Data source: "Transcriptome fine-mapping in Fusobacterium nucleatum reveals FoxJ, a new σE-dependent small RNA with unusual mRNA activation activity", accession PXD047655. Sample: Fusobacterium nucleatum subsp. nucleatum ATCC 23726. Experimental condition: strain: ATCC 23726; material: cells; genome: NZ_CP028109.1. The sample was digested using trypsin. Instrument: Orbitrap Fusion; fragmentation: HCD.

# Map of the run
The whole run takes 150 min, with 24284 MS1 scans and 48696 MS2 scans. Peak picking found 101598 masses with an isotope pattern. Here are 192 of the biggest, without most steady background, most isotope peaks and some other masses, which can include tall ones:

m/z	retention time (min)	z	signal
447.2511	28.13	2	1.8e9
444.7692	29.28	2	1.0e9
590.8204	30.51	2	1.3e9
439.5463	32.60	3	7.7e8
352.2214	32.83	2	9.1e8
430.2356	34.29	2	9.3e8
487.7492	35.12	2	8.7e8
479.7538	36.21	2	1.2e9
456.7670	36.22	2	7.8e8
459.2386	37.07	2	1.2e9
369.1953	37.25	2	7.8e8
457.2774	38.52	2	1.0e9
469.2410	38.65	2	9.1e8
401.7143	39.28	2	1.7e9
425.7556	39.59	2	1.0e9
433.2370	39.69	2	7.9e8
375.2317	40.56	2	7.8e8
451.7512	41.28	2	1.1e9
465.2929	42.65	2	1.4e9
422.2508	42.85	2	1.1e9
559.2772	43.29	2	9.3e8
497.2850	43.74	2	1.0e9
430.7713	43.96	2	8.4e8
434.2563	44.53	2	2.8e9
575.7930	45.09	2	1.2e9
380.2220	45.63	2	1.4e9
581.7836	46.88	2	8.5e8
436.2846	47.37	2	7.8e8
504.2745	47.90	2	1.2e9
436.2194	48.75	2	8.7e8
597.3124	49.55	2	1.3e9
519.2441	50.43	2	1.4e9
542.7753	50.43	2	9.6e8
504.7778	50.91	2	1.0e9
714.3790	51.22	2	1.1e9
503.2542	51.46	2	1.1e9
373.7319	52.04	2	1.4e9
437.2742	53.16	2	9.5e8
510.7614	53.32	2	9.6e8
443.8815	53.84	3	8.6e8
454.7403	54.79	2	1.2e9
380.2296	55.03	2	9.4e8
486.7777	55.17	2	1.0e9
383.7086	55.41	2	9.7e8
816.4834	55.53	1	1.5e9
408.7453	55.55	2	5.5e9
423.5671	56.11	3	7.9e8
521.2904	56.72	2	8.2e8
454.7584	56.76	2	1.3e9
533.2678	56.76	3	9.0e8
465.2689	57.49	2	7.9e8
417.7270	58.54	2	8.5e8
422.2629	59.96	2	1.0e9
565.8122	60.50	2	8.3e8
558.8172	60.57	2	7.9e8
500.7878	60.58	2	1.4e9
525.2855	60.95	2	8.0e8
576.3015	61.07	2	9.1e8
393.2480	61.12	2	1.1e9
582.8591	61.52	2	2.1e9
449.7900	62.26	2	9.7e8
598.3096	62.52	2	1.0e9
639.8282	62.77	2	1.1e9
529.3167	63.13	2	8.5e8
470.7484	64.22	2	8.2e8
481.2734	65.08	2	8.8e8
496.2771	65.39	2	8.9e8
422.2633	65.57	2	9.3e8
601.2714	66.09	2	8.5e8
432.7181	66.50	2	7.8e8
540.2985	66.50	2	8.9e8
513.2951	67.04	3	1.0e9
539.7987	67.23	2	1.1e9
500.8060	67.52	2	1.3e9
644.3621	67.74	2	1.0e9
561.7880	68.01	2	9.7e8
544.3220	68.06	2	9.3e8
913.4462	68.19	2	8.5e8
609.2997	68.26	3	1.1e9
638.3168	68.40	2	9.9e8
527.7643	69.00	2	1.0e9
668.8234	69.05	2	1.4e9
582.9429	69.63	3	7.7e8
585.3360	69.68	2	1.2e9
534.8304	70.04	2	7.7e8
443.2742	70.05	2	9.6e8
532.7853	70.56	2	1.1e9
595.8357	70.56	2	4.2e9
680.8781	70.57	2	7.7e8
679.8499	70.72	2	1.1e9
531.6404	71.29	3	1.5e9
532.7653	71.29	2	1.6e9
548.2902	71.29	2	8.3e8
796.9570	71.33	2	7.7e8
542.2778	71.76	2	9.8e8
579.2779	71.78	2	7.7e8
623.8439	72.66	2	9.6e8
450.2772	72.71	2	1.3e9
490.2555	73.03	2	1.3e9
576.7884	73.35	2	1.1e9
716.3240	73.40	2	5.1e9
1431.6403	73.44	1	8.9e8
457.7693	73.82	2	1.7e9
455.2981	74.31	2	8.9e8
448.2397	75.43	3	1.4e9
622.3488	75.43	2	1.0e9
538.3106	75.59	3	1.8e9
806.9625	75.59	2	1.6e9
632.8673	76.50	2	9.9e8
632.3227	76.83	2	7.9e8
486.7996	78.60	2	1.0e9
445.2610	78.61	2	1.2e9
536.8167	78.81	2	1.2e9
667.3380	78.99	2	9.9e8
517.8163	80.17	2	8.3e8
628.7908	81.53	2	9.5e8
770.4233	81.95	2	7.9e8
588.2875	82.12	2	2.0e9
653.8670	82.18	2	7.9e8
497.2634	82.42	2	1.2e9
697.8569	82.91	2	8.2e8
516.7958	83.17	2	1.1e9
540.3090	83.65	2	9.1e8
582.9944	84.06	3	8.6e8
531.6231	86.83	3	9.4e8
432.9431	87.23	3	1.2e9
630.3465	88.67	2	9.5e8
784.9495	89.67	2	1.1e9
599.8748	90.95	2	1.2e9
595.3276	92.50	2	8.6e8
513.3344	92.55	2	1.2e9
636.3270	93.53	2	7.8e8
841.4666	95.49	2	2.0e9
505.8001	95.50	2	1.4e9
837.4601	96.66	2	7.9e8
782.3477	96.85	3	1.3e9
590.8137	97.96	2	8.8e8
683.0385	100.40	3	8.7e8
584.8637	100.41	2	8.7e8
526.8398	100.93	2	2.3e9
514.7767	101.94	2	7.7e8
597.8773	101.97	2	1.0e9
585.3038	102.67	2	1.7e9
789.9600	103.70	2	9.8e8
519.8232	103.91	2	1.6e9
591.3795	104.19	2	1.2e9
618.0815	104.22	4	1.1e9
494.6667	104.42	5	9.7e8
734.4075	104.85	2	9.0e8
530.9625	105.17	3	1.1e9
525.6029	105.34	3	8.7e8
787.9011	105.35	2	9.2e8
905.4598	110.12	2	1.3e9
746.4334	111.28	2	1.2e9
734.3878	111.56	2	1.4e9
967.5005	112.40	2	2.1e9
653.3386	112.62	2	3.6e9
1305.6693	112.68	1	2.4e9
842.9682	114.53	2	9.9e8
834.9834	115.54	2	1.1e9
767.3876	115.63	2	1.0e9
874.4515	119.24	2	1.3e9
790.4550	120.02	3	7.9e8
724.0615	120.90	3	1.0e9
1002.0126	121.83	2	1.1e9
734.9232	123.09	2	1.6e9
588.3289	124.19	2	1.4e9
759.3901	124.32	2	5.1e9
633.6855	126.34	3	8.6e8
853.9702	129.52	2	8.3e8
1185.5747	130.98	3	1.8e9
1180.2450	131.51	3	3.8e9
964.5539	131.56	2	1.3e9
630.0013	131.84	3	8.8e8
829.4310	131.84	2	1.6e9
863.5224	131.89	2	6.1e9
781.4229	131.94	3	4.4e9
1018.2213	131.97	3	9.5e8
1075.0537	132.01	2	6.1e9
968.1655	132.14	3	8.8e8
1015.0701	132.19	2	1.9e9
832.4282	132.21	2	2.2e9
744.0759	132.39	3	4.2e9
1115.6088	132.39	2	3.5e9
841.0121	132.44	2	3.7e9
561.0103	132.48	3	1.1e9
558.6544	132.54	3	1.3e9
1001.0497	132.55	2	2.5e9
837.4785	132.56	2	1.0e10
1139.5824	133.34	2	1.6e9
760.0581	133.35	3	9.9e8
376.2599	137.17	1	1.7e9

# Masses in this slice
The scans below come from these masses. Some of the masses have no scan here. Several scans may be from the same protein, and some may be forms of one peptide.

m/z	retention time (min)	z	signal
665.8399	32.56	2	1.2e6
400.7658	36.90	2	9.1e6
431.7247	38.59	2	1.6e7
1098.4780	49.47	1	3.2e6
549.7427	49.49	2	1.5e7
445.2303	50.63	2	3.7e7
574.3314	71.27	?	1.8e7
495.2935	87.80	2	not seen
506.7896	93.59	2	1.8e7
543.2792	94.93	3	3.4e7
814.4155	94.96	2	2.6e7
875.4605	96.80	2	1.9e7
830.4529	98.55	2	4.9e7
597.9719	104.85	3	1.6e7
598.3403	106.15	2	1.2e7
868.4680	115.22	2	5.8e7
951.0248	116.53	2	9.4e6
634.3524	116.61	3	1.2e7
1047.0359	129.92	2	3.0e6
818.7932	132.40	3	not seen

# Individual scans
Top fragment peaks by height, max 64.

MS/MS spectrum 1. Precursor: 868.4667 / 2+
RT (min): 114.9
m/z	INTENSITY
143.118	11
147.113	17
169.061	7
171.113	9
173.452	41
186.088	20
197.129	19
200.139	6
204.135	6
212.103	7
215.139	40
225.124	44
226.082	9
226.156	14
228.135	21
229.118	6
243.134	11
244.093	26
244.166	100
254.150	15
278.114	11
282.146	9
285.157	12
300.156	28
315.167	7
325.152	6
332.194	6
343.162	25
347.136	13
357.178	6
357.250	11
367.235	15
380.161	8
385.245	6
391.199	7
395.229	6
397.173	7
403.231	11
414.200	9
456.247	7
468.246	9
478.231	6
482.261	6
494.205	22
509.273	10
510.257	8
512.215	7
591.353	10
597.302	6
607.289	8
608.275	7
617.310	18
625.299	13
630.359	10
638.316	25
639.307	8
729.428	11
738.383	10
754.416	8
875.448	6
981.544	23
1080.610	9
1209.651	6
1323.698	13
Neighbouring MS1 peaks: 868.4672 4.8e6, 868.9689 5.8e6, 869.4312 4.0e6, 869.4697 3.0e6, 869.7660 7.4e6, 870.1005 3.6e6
Peak assignments: 143.12 int LG-CO | 147.11 y1 | 171.11 int LG | 200.14 int LN-CO | 215.14 a2 | 225.12 b2-H2O | 226.08 int NE-H2O | 226.16 y2-H2O | 228.14 int LN | 229.12 int EV | 243.13 b2 | 244.09 int NE | 244.17 y2 | 278.11 int NY | 282.15 b3-H2O | 285.16 int GLN | 300.16 b3 | 325.15 int NEV-H2O | 343.16 int NEV | 357.18 int LNE | 357.25 y3 | 391.20 int INY | 395.23 b4-H2O | 414.20 int GLNE | 456.25 int LNEV | 478.23 int INYS | 509.27 b5-H2O | 510.26 b5-NH3 | 512.22 int NYSF | 591.35 y5 | 638.32 b6-H2O | 754.42 y6 | 981.54 y8 | 1080.61 y9 | 1209.65 y10 | 1323.70 y11
Best match: ELGLNEVINYSFIPK
Certainty: 0.99

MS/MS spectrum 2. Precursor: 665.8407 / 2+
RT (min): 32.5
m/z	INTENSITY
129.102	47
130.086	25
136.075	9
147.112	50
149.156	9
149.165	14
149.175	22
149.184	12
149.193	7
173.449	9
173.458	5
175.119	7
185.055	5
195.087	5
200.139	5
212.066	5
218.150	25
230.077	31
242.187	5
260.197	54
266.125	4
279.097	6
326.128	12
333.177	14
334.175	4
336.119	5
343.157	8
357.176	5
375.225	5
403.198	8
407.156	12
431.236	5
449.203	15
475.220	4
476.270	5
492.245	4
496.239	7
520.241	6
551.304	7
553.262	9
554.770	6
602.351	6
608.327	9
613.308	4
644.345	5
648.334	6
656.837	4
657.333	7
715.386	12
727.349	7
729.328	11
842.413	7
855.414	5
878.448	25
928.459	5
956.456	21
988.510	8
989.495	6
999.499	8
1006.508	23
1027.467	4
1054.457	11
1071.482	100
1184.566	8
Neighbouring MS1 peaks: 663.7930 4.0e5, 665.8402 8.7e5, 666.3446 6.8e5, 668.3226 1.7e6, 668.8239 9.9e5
Peak assignments: 129.10 y1-H2O | 130.09 y1-NH3 | 147.11 y1 | 212.07 b2-H2O | 230.08 b2 | 242.19 y2-H2O | 260.20 y2 | 343.16 b3 | 375.23 y3 | 476.27 y4 | 551.30 y9²⁺ | 608.33 y10²⁺ | 613.31 b5 | 656.84 precursor-H2O²⁺ | 657.33 precursor-NH3²⁺ | 727.35 b6 | 855.41 b7 | 928.46 a8 | 956.46 b8 | 988.51 y8 | 1054.46 b9-NH3 | 1071.48 b9 | 1184.57 b10
Best match: DNINRNQTDLK
Certainty: 0.99

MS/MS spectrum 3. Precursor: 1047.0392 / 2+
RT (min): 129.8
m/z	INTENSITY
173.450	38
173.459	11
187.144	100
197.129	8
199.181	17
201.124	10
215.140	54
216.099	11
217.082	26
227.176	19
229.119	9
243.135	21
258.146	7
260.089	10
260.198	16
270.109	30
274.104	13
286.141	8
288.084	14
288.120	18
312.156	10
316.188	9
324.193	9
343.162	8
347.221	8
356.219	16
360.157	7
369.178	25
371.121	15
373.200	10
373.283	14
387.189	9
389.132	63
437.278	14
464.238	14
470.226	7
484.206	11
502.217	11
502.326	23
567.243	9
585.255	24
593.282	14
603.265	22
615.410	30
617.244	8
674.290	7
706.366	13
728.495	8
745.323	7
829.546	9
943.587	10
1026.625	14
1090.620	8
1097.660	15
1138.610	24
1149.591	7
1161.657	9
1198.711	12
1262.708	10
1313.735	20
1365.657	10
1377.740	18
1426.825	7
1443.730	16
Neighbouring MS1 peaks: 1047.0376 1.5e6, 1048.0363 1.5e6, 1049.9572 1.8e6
Peak assignments: 187.14 a2 | 197.13 b2-H2O | 215.14 b2 | 260.20 y2 | 274.10 int TDG | 286.14 int GDI | 288.08 int DGD | 316.19 b3 | 356.22 int ILE | 373.28 y3 | 389.13 int TDGD | 470.23 b5-H2O | 502.33 y4 | 585.26 b6-H2O | 603.27 b6 | 615.41 y5 | 728.50 y6 | 829.55 y7 | 943.59 y8 | 1026.63 y9-CH4SO | 1090.62 y9 | 1097.66 y10-CH4SO | 1161.66 y10 | 1198.71 y11-CH4SO | 1262.71 y11 | 1313.74 y12-CH4SO | 1377.74 y12 | 1426.83 y13-CH4SO
Best match: TLTDGDIDTAM(ox)NTILELIK
Certainty: 0.99
Probably co-isolated: DATVLEVTDGC(cam)LLIETSEK, 2+, precursor 1047.02. Ions: 288.12 b3 | 387.19 b4 | 464.24 y4 | 593.28 y5 | 706.37 y6 | 1149.59 y10 | 1365.66 y12

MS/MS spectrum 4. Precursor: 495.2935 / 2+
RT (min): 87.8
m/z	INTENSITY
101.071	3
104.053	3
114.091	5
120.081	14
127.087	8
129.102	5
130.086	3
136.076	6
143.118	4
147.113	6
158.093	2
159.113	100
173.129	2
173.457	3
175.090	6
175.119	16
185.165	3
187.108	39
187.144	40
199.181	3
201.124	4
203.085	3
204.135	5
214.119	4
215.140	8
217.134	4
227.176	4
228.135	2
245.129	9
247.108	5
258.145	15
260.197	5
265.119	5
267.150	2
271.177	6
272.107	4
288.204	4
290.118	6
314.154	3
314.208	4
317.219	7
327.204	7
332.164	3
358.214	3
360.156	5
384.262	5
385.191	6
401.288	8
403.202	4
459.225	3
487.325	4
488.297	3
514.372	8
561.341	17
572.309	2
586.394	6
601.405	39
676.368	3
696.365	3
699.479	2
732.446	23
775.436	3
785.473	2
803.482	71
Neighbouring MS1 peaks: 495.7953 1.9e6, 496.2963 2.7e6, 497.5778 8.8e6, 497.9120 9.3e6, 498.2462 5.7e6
Peak assignments: 104.05 immonium M | 158.09 y1-NH3 | 159.11 a2 | 173.13 int SI-CO | 175.09 int AM-CO | 175.12 y1 | 187.11 b2 | 199.18 int II-CO | 201.12 int SI | 203.09 int AM | 227.18 int II | 258.15 b3 | 271.18 y2-NH3 | 272.11 int AMS-H2O | 288.20 y2 | 290.12 int AMS | 314.15 int MSI-H2O | 314.21 int SII | 332.16 int MSI | 358.21 y6-NH3²⁺ | 384.26 y3-NH3 | 401.29 y3 | 403.20 int AMSI | 514.37 y4 | 601.41 y5 | 732.45 y6 | 785.47 y7-H2O | 803.48 y7
Best match: SVAMSIILR
Certainty: 0.99

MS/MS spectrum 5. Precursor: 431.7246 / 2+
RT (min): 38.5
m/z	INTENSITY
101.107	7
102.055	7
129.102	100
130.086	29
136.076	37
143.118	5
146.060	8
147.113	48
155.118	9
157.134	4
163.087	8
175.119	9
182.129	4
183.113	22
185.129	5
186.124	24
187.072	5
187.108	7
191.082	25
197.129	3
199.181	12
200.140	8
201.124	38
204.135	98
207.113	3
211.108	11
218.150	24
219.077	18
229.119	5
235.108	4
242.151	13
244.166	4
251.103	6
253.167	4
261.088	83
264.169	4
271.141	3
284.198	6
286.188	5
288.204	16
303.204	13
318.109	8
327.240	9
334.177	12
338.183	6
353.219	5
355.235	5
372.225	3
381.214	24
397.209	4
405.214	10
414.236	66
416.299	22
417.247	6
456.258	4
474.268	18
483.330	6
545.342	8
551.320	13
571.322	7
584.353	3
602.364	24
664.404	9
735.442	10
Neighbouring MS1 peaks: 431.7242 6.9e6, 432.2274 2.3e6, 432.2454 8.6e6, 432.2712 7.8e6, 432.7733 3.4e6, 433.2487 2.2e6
Peak assignments: 101.11 immonium K | 102.06 immonium E | 129.10 y1-H2O | 130.09 y1-NH3 | 136.08 immonium Y | 147.11 y1 | 261.09 b2 | 264.17 y4-H2O²⁺ | 286.19 y2-NH3 | 318.11 b3 | 416.30 y3 | 456.26 int GEIR | 545.34 y4 | 584.35 y5-H2O | 602.36 y5
Best match: YN(-nh3)GEIRK
Certainty: 0.45
Next best: something else (confidence 0.55)

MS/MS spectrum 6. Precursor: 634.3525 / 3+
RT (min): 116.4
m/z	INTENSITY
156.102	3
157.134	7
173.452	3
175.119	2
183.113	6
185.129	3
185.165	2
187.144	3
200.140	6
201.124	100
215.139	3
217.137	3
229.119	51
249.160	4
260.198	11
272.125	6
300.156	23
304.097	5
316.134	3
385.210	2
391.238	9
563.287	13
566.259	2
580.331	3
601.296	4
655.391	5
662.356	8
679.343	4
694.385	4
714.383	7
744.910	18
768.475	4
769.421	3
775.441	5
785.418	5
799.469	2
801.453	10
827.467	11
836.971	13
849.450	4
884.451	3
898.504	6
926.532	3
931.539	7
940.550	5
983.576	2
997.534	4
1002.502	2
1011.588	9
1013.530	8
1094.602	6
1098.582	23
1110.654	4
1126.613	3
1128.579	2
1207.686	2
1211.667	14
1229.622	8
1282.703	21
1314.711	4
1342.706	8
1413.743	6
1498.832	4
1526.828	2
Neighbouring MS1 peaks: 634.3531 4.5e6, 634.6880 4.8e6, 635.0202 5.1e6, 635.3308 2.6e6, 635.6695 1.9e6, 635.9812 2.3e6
Peak assignments: 157.13 int LA-CO | 185.13 int LA | 187.14 int IT-CO | 201.12 a2 | 215.14 int IT | 229.12 b2 | 260.20 y2 | 272.13 int VGD | 300.16 b3 | 304.10 int GDM | 385.21 int LVGD | 391.24 y3 | 563.29 y5 | 580.33 y10²⁺ | 662.36 y6 | 694.39 y12²⁺ | 744.91 y13²⁺ | 775.44 y7 | 801.45 y14²⁺ | 836.97 y15²⁺ | 898.50 b8 | 1013.53 b9 | 1126.61 b10
Best match: DLAITLDRDILVGDMIK
Certainty: 0.99

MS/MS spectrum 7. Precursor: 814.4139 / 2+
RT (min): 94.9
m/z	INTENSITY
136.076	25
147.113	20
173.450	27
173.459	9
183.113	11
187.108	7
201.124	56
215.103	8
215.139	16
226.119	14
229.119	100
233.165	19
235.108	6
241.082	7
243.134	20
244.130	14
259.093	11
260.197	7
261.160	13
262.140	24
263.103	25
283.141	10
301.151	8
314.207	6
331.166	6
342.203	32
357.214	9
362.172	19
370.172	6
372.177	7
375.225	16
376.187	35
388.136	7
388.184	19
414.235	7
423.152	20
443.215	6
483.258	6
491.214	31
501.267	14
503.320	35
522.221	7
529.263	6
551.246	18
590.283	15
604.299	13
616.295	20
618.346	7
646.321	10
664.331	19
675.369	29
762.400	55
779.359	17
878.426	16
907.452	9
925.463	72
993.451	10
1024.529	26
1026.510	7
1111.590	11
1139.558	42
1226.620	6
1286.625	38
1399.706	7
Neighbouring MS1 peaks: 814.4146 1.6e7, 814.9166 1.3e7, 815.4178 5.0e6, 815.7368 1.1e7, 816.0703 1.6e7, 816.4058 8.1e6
Peak assignments: 136.08 immonium Y | 147.11 y1 | 187.11 int DV-CO | 201.12 a2 | 215.10 int DV | 229.12 b2 | 233.17 int IF-CO | 235.11 int FD-CO | 244.13 y2-H2O | 261.16 int IF | 262.14 y2 | 263.10 int FD | 301.15 int GDK | 314.21 a3 | 342.20 b3 | 357.21 y3-H2O | 362.17 int FDV | 375.23 y3 | 376.19 int DIF | 388.18 int SGDK | 414.24 int GDKI | 423.15 int YSGD | 491.21 int DIFD | 503.32 y4 | 604.30 b5 | 618.35 y5 | 675.37 y6 | 762.40 y7 | 907.45 y8-H2O | 925.46 y8 | 1024.53 y9 | 1139.56 y10 | 1286.63 y11 | 1399.71 y12
Best match: IDIFDVYSGDKIDK
Certainty: 0.99

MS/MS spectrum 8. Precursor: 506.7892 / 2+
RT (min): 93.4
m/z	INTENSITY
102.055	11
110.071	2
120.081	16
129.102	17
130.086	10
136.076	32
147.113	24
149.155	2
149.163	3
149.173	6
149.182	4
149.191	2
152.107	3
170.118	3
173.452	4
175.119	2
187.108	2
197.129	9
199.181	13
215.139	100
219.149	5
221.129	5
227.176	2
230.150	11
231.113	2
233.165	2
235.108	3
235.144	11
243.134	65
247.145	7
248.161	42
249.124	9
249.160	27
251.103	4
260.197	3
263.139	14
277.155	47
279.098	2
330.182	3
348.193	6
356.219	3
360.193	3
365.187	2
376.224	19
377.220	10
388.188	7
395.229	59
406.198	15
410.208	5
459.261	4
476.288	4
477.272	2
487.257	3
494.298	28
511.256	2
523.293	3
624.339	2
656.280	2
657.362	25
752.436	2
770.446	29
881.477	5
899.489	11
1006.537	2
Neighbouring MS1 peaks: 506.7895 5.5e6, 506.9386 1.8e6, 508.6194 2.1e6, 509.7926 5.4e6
Peak assignments: 102.06 immonium E | 120.08 immonium F | 129.10 y1-H2O | 130.09 y1-NH3 | 136.08 immonium Y | 147.11 y1 | 215.14 a2 | 219.15 int VF-CO | 221.13 int FT-CO | 230.15 y2-H2O | 231.11 int FT-H2O | 235.14 int YV-CO | 243.13 b2 | 247.15 int VF | 248.16 y2 | 249.12 int FT | 249.16 int LY-CO | 263.14 int YV | 277.16 int LY | 330.18 int VFT-H2O | 348.19 int VFT | 356.22 b3 | 376.22 int LYV | 377.22 y3-H2O | 388.19 int ELY-H2O | 395.23 y3 | 406.20 int ELY | 410.21 int YVF | 476.29 y4-H2O | 477.27 y4-NH3 | 494.30 y4 | 511.26 int YVFT | 523.29 int LYVF | 657.36 y5 | 752.44 y6-H2O | 770.45 y6 | 881.48 y7-H2O | 899.49 y7
Best match: LELYVFTK
Certainty: 0.99

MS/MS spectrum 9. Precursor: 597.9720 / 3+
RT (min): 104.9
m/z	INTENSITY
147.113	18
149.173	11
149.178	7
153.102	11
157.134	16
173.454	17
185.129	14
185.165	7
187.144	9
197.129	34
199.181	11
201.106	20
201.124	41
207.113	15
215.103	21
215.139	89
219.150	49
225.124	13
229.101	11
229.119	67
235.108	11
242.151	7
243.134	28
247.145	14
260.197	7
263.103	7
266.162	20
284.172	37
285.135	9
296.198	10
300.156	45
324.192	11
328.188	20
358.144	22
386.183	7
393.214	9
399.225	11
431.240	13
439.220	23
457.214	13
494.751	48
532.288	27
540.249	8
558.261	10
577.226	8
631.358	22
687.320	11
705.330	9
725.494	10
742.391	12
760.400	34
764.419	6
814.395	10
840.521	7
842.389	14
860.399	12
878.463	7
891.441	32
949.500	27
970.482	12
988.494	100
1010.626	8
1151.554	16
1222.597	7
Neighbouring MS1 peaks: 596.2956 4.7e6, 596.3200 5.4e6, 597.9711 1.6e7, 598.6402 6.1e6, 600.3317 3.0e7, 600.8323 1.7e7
Peak assignments: 147.11 y1 | 157.13 int LA-CO | 185.13 int LA | 201.11 int PM-CO | 201.12 int VT | 207.11 int AY-CO | 215.10 int VD | 215.14 a2 | 225.12 b2-H2O | 229.10 int PM | 229.12 int DL | 235.11 int AY | 243.13 b2 | 266.16 y2-H2O | 284.17 y2 | 285.14 int FH | 300.16 int DLA | 324.19 b3-H2O | 328.19 int LVD | 358.14 int PME | 386.18 int TFH | 399.23 int VDLA | 431.24 y3 | 439.22 b4-H2O | 457.21 int PMEV | 494.75 y8²⁺ | 532.29 y4 | 558.26 int PMEVT | 631.36 y5 | 705.33 int PMEVTF | 742.39 y6-H2O | 760.40 y6 | 814.40 b14-H2O²⁺ | 891.44 y7 | 970.48 y8-H2O | 988.49 y8 | 1151.55 y9 | 1222.60 y10
Best match: ELVDLAYPMEVTFHK
Certainty: 0.99

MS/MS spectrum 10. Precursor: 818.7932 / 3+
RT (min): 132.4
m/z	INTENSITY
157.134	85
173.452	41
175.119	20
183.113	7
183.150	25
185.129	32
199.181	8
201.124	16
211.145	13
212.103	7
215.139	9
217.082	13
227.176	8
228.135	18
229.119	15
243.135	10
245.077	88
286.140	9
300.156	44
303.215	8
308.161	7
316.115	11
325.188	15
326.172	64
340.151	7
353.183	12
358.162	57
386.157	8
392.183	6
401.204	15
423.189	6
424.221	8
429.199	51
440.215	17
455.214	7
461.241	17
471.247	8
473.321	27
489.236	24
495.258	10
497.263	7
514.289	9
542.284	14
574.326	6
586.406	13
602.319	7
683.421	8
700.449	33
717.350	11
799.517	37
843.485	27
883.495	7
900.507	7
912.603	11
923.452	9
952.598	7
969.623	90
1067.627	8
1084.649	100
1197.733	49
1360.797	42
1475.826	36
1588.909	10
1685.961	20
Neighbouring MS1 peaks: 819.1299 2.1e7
Peak assignments: 157.13 a2 | 175.12 y1 | 183.15 int PL-CO | 185.13 b2 | 199.18 int IL-CO | 201.12 int ID-CO | 211.15 int PL | 212.10 int NP | 215.14 int EI-CO | 217.08 int DE-CO | 227.18 int IL | 228.14 int LN | 229.12 int ID | 243.14 int EI | 245.08 int DE | 286.14 int IDG | 300.16 b3 | 303.22 y2 | 325.19 int LNP | 326.17 int PLD | 340.15 int IDE-H2O | 358.16 int IDE | 392.18 int LDY | 401.20 a4 | 429.20 b4 | 440.22 int NPLD | 471.25 int IDEI | 473.32 y4 | 489.24 int PLDY | 514.29 a5 | 542.28 b5 | 586.41 y5 | 602.32 int PLDYI | 683.42 y6-NH3 | 700.45 y6 | 717.35 int PLDYID | 799.52 y7 | 843.49 y15²⁺ | 900.51 y16²⁺ | 912.60 y8 | 952.60 y9-NH3 | 969.62 y9 | 1067.63 y10-NH3 | 1084.65 y10 | 1197.73 y11 | 1360.80 y12 | 1475.83 y13 | 1588.91 y14 | 1685.96 y15
Best match: AIDEILNPLDYIDGLVNIGIKR
Certainty: 0.99

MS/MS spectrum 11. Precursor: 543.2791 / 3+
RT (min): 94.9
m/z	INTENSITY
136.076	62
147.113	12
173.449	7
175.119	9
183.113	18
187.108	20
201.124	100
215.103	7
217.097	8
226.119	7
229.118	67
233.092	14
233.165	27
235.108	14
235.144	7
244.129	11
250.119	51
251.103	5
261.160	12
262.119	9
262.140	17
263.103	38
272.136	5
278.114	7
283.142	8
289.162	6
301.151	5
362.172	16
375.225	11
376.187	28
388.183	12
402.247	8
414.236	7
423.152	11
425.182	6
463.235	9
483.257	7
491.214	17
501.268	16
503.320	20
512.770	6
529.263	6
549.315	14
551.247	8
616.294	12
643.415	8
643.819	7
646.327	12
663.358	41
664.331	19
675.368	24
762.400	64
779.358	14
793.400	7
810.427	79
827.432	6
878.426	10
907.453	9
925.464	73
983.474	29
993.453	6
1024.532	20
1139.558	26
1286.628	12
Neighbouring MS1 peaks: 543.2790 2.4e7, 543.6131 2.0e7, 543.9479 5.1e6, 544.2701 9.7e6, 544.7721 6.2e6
The same neutral mass as scan 7, at another charge and at about the same time. Shared peaks include that scan's y3, y4, y6, y7, y8, y9, y10 and y11.
Peak assignments: 136.08 immonium Y | 147.11 y1 | 187.11 int DV-CO | 201.12 a2 | 215.10 int DV | 229.12 b2 | 233.09 int YS-H2O | 233.17 int IF-CO | 235.11 int FD-CO | 244.13 y2-H2O | 251.10 int YS | 261.16 int IF | 262.14 y2 | 263.10 int FD | 301.15 int GDK | 362.17 int FDV | 375.23 y3 | 376.19 int DIF | 388.18 int SGDK | 414.24 int GDKI | 423.15 int YSGD | 463.24 y8²⁺ | 491.21 int DIFD | 503.32 y4 | 512.77 y9²⁺ | 643.82 y11²⁺ | 675.37 y6 | 762.40 y7 | 907.45 y8-H2O | 925.46 y8 | 1024.53 y9 | 1139.56 y10 | 1286.63 y11
Best match: IDIFDVYSGDKIDK
Certainty: 0.99
Probably co-isolated: NYFNFLNR, 2+, precursor 544.27. Ions: 175.12 y1 | 278.11 b2 | 289.16 y2 | 402.25 y3 | 425.18 b3 | 549.32 y4 | 663.36 y5 | 810.43 y6

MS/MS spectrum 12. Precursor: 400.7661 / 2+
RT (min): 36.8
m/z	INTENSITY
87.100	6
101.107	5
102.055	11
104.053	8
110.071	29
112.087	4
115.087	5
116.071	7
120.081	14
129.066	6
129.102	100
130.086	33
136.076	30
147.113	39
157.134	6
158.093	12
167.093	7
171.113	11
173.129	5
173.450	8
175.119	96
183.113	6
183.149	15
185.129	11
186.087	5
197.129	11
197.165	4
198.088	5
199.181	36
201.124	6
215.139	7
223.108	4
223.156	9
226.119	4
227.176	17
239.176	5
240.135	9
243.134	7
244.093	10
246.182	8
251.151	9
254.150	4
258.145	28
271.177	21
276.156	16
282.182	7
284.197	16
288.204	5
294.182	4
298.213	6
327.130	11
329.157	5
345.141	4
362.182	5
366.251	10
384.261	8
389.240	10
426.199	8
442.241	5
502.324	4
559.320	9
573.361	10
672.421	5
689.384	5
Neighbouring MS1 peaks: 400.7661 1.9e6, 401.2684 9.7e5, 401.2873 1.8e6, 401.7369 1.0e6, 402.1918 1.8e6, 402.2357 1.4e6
Peak assignments: 101.11 a1 | 102.06 immonium E | 129.10 y1-H2O | 130.09 y1-NH3 | 147.11 y1 | 258.15 y2-H2O | 276.16 y2 | 282.18 b3-NH3 | 389.24 y3 | 502.32 y4 | 573.36 y5
Best match: KVALIEK
Certainty: 0.99

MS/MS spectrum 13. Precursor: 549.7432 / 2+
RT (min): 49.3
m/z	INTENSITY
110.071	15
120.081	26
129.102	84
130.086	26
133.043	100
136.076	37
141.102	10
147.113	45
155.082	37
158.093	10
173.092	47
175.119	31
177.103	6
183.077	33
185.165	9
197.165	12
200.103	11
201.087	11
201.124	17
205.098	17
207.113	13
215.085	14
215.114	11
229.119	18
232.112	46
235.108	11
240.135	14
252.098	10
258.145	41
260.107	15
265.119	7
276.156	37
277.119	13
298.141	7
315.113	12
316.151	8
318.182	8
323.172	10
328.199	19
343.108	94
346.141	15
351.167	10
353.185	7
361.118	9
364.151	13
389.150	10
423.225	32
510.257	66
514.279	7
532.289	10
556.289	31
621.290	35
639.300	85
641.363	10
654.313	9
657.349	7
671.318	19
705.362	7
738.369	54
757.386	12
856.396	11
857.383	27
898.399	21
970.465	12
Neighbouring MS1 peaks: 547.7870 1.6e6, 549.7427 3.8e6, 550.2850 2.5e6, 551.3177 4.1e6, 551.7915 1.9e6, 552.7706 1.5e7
Peak assignments: 120.08 immonium F | 129.10 y1-H2O | 130.09 y1-NH3 | 133.04 immonium C(cam) | 147.11 y1 | 173.09 a2 | 183.08 b2-H2O | 201.09 b2 | 201.12 int VE-CO | 207.11 int SF-CO | 229.12 int VE | 232.11 int C(cam)V-CO | 235.11 int SF | 258.15 y2-H2O | 260.11 int C(cam)V | 276.16 y2 | 277.12 int FE | 298.14 int VES-H2O | 316.15 int VES | 343.11 b3-H2O | 346.14 int ESF-H2O | 361.12 b3 | 364.15 int ESF | 389.15 int C(cam)VE | 423.23 y3 | 510.26 y4 | 621.29 y5-H2O | 639.30 y5 | 738.37 y6 | 898.40 y7
Best match: EAC(cam)VESFEK
Certainty: 0.99

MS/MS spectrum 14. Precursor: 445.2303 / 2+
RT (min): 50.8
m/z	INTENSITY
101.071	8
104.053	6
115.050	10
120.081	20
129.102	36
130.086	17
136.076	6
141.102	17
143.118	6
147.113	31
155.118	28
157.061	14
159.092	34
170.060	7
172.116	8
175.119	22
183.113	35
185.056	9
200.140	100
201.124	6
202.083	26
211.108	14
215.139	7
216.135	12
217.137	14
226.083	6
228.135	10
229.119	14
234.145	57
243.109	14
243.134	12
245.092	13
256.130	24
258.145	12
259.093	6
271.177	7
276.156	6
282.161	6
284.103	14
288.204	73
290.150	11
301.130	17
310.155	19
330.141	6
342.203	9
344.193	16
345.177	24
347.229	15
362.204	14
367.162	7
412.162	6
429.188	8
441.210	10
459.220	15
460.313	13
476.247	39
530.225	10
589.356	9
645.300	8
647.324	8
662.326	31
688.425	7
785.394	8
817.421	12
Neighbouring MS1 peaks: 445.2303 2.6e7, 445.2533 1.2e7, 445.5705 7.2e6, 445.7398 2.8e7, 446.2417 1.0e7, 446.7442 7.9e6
Peak assignments: 101.07 immonium Q | 129.10 y1-H2O | 130.09 y1-NH3 | 147.11 y1 | 159.09 immonium W | 200.14 a2 | 211.11 b2-NH3 | 216.14 y2-H2O | 228.14 b2 | 234.15 y2 | 330.14 int NQS | 344.19 y3-H2O | 345.18 y3-NH3 | 362.20 y3 | 429.19 int WNQ | 459.22 y4-NH3 | 476.25 y4 | 645.30 y5-NH3 | 662.33 y5
Best match: NLWNQSK
Certainty: 0.99

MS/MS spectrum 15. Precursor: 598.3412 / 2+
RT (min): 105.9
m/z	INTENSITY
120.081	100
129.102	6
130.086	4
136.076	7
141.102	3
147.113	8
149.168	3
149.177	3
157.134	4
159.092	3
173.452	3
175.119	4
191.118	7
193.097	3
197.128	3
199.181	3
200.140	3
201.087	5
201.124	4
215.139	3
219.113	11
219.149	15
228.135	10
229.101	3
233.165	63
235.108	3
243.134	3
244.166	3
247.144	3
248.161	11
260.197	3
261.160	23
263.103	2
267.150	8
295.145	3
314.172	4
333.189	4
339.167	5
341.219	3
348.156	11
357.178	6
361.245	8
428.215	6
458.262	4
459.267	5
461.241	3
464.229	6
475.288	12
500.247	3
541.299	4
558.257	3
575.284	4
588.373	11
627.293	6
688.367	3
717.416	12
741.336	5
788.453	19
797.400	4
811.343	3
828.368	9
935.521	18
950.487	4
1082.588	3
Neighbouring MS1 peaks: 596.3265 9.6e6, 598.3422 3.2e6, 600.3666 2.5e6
Peak assignments: 120.08 immonium F | 129.10 y1-H2O | 130.09 y1-NH3 | 147.11 y1 | 191.12 int FA-CO | 197.13 int LT-H2O | 200.14 int LN-CO | 201.09 int AE | 215.14 int LT | 219.11 int FA | 228.14 int LN | 233.17 a2 | 243.13 int EL | 248.16 y2 | 261.16 b2 | 267.15 int FF-CO | 295.15 int FF | 314.17 int AEL | 339.17 int ELN-H2O | 341.22 int LNL | 348.16 int FAE | 357.18 int ELN | 361.25 y3 | 428.22 int AELN | 458.26 y4-NH3 | 461.24 int FAEL | 475.29 y4 | 588.37 y5 | 717.42 y6 | 788.45 y7 | 935.52 y8 | 1082.59 y9
Best match: LFFAELNLTK
Certainty: 0.50
Next best: LFFAEINLTK (confidence 0.50)
I/L variants: identical fragment masses.

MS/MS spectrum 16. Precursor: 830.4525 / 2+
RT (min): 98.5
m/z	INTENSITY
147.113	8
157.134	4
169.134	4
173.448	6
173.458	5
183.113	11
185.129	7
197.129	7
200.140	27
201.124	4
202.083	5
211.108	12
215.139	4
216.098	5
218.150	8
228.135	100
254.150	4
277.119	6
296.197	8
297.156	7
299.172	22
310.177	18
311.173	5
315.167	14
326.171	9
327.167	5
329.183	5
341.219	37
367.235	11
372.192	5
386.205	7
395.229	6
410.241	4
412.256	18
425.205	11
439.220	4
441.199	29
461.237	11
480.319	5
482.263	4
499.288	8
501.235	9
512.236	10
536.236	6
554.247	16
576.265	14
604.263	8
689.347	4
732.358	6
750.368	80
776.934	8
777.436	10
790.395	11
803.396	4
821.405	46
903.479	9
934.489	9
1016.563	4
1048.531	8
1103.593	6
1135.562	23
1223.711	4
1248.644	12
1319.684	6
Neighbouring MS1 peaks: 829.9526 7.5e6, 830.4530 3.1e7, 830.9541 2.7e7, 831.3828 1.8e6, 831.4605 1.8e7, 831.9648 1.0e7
Peak assignments: 147.11 y1 | 157.13 int LA-CO | 169.13 int PV-CO | 183.11 int LS-H2O | 185.13 int LA | 197.13 int PV | 200.14 a2 | 201.12 int LS | 202.08 int SN | 211.11 b2-NH3 | 228.14 b2 | 297.16 int LSN-H2O | 299.17 int NLA | 310.18 y2 | 315.17 int LSN | 326.17 int PVE | 341.22 b3 | 386.21 int ALSN | 395.23 b4-NH3 | 412.26 b4 | 425.21 y3 | 441.20 int PVED | 536.24 y4-H2O | 554.25 y4 | 604.26 int PVEDY | 732.36 y6-H2O | 750.37 y6 | 803.40 y7-H2O | 821.41 y7 | 934.49 y8 | 1048.53 y9 | 1135.56 y10 | 1248.64 y11 | 1319.68 y12
Best match: LNLALSNIAPVEDYK
Certainty: 0.99
Probably co-isolated: NLTNLSIITIDGADAK, 2+, precursor 829.95. Ions: 218.15 y2 | 329.18 b3 | 461.24 y5 | 576.27 y6 | 689.35 y7 | 790.40 y8 | 903.48 y9 | 1016.56 y10 | 1103.59 y11

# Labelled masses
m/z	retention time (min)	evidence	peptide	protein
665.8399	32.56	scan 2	DNINRNQTDLK	pheT
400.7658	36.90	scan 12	KVALIEK	pheT
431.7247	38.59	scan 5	YN(-nh3)GEIRK (only a guess)	pheT, if the peptide is right
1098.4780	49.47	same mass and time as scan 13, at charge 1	EAC(cam)VESFEK	cutC
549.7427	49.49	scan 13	EAC(cam)VESFEK	cutC
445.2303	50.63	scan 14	NLWNQSK	pheT
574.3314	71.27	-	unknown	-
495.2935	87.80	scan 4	SVAMSIILR	pheT
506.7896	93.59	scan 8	LELYVFTK	Putative TIGR01619 family protein (D5RAA3)
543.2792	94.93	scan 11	IDIFDVYSGDKIDK	pheT
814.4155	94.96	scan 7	IDIFDVYSGDKIDK	pheT
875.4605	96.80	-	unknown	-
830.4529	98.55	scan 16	LNLALSNIAPVEDYK	Putative TIGR01619 family protein (D5RAA3)
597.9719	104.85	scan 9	ELVDLAYPMEVTFHK	cutC
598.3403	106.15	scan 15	LFFAELNLTK (I or L uncertain)	pheT
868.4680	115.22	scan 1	ELGLNEVINYSFIPK	pheT
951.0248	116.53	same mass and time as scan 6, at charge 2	DLAITLDRDILVGDMIK	pheT
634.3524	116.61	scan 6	DLAITLDRDILVGDMIK	pheT
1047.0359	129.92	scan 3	TLTDGDIDTAM(ox)NTILELIK	pheT
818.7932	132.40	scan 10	AIDEILNPLDYIDGLVNIGIKR	cutC

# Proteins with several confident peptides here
- Scans 1, 2, 3, 4, 6, 7, 11, 12, 14 and 15: 9 peptides of Phenylalanine--tRNA ligase beta subunit (pheT, Q8RHB5). These scans cover residues 505-519, 559-569, 605-611, 681-690, 713-729, 734-754, 758-766 and 771-789 of its 798 residues. Scan 5 may belong here too.
- Scans 8 and 16: 2 peptides of Putative TIGR01619 family protein (HMPREF0397_0138, D5RAA3). These scans cover residues 31-45 and 99-106 of its 258 residues.
- Scans 9, 10 and 13: 3 peptides of PF03932 family protein CutC (cutC, D5RD77). These scans cover residues 4-12 and 107-143 of its 202 residues.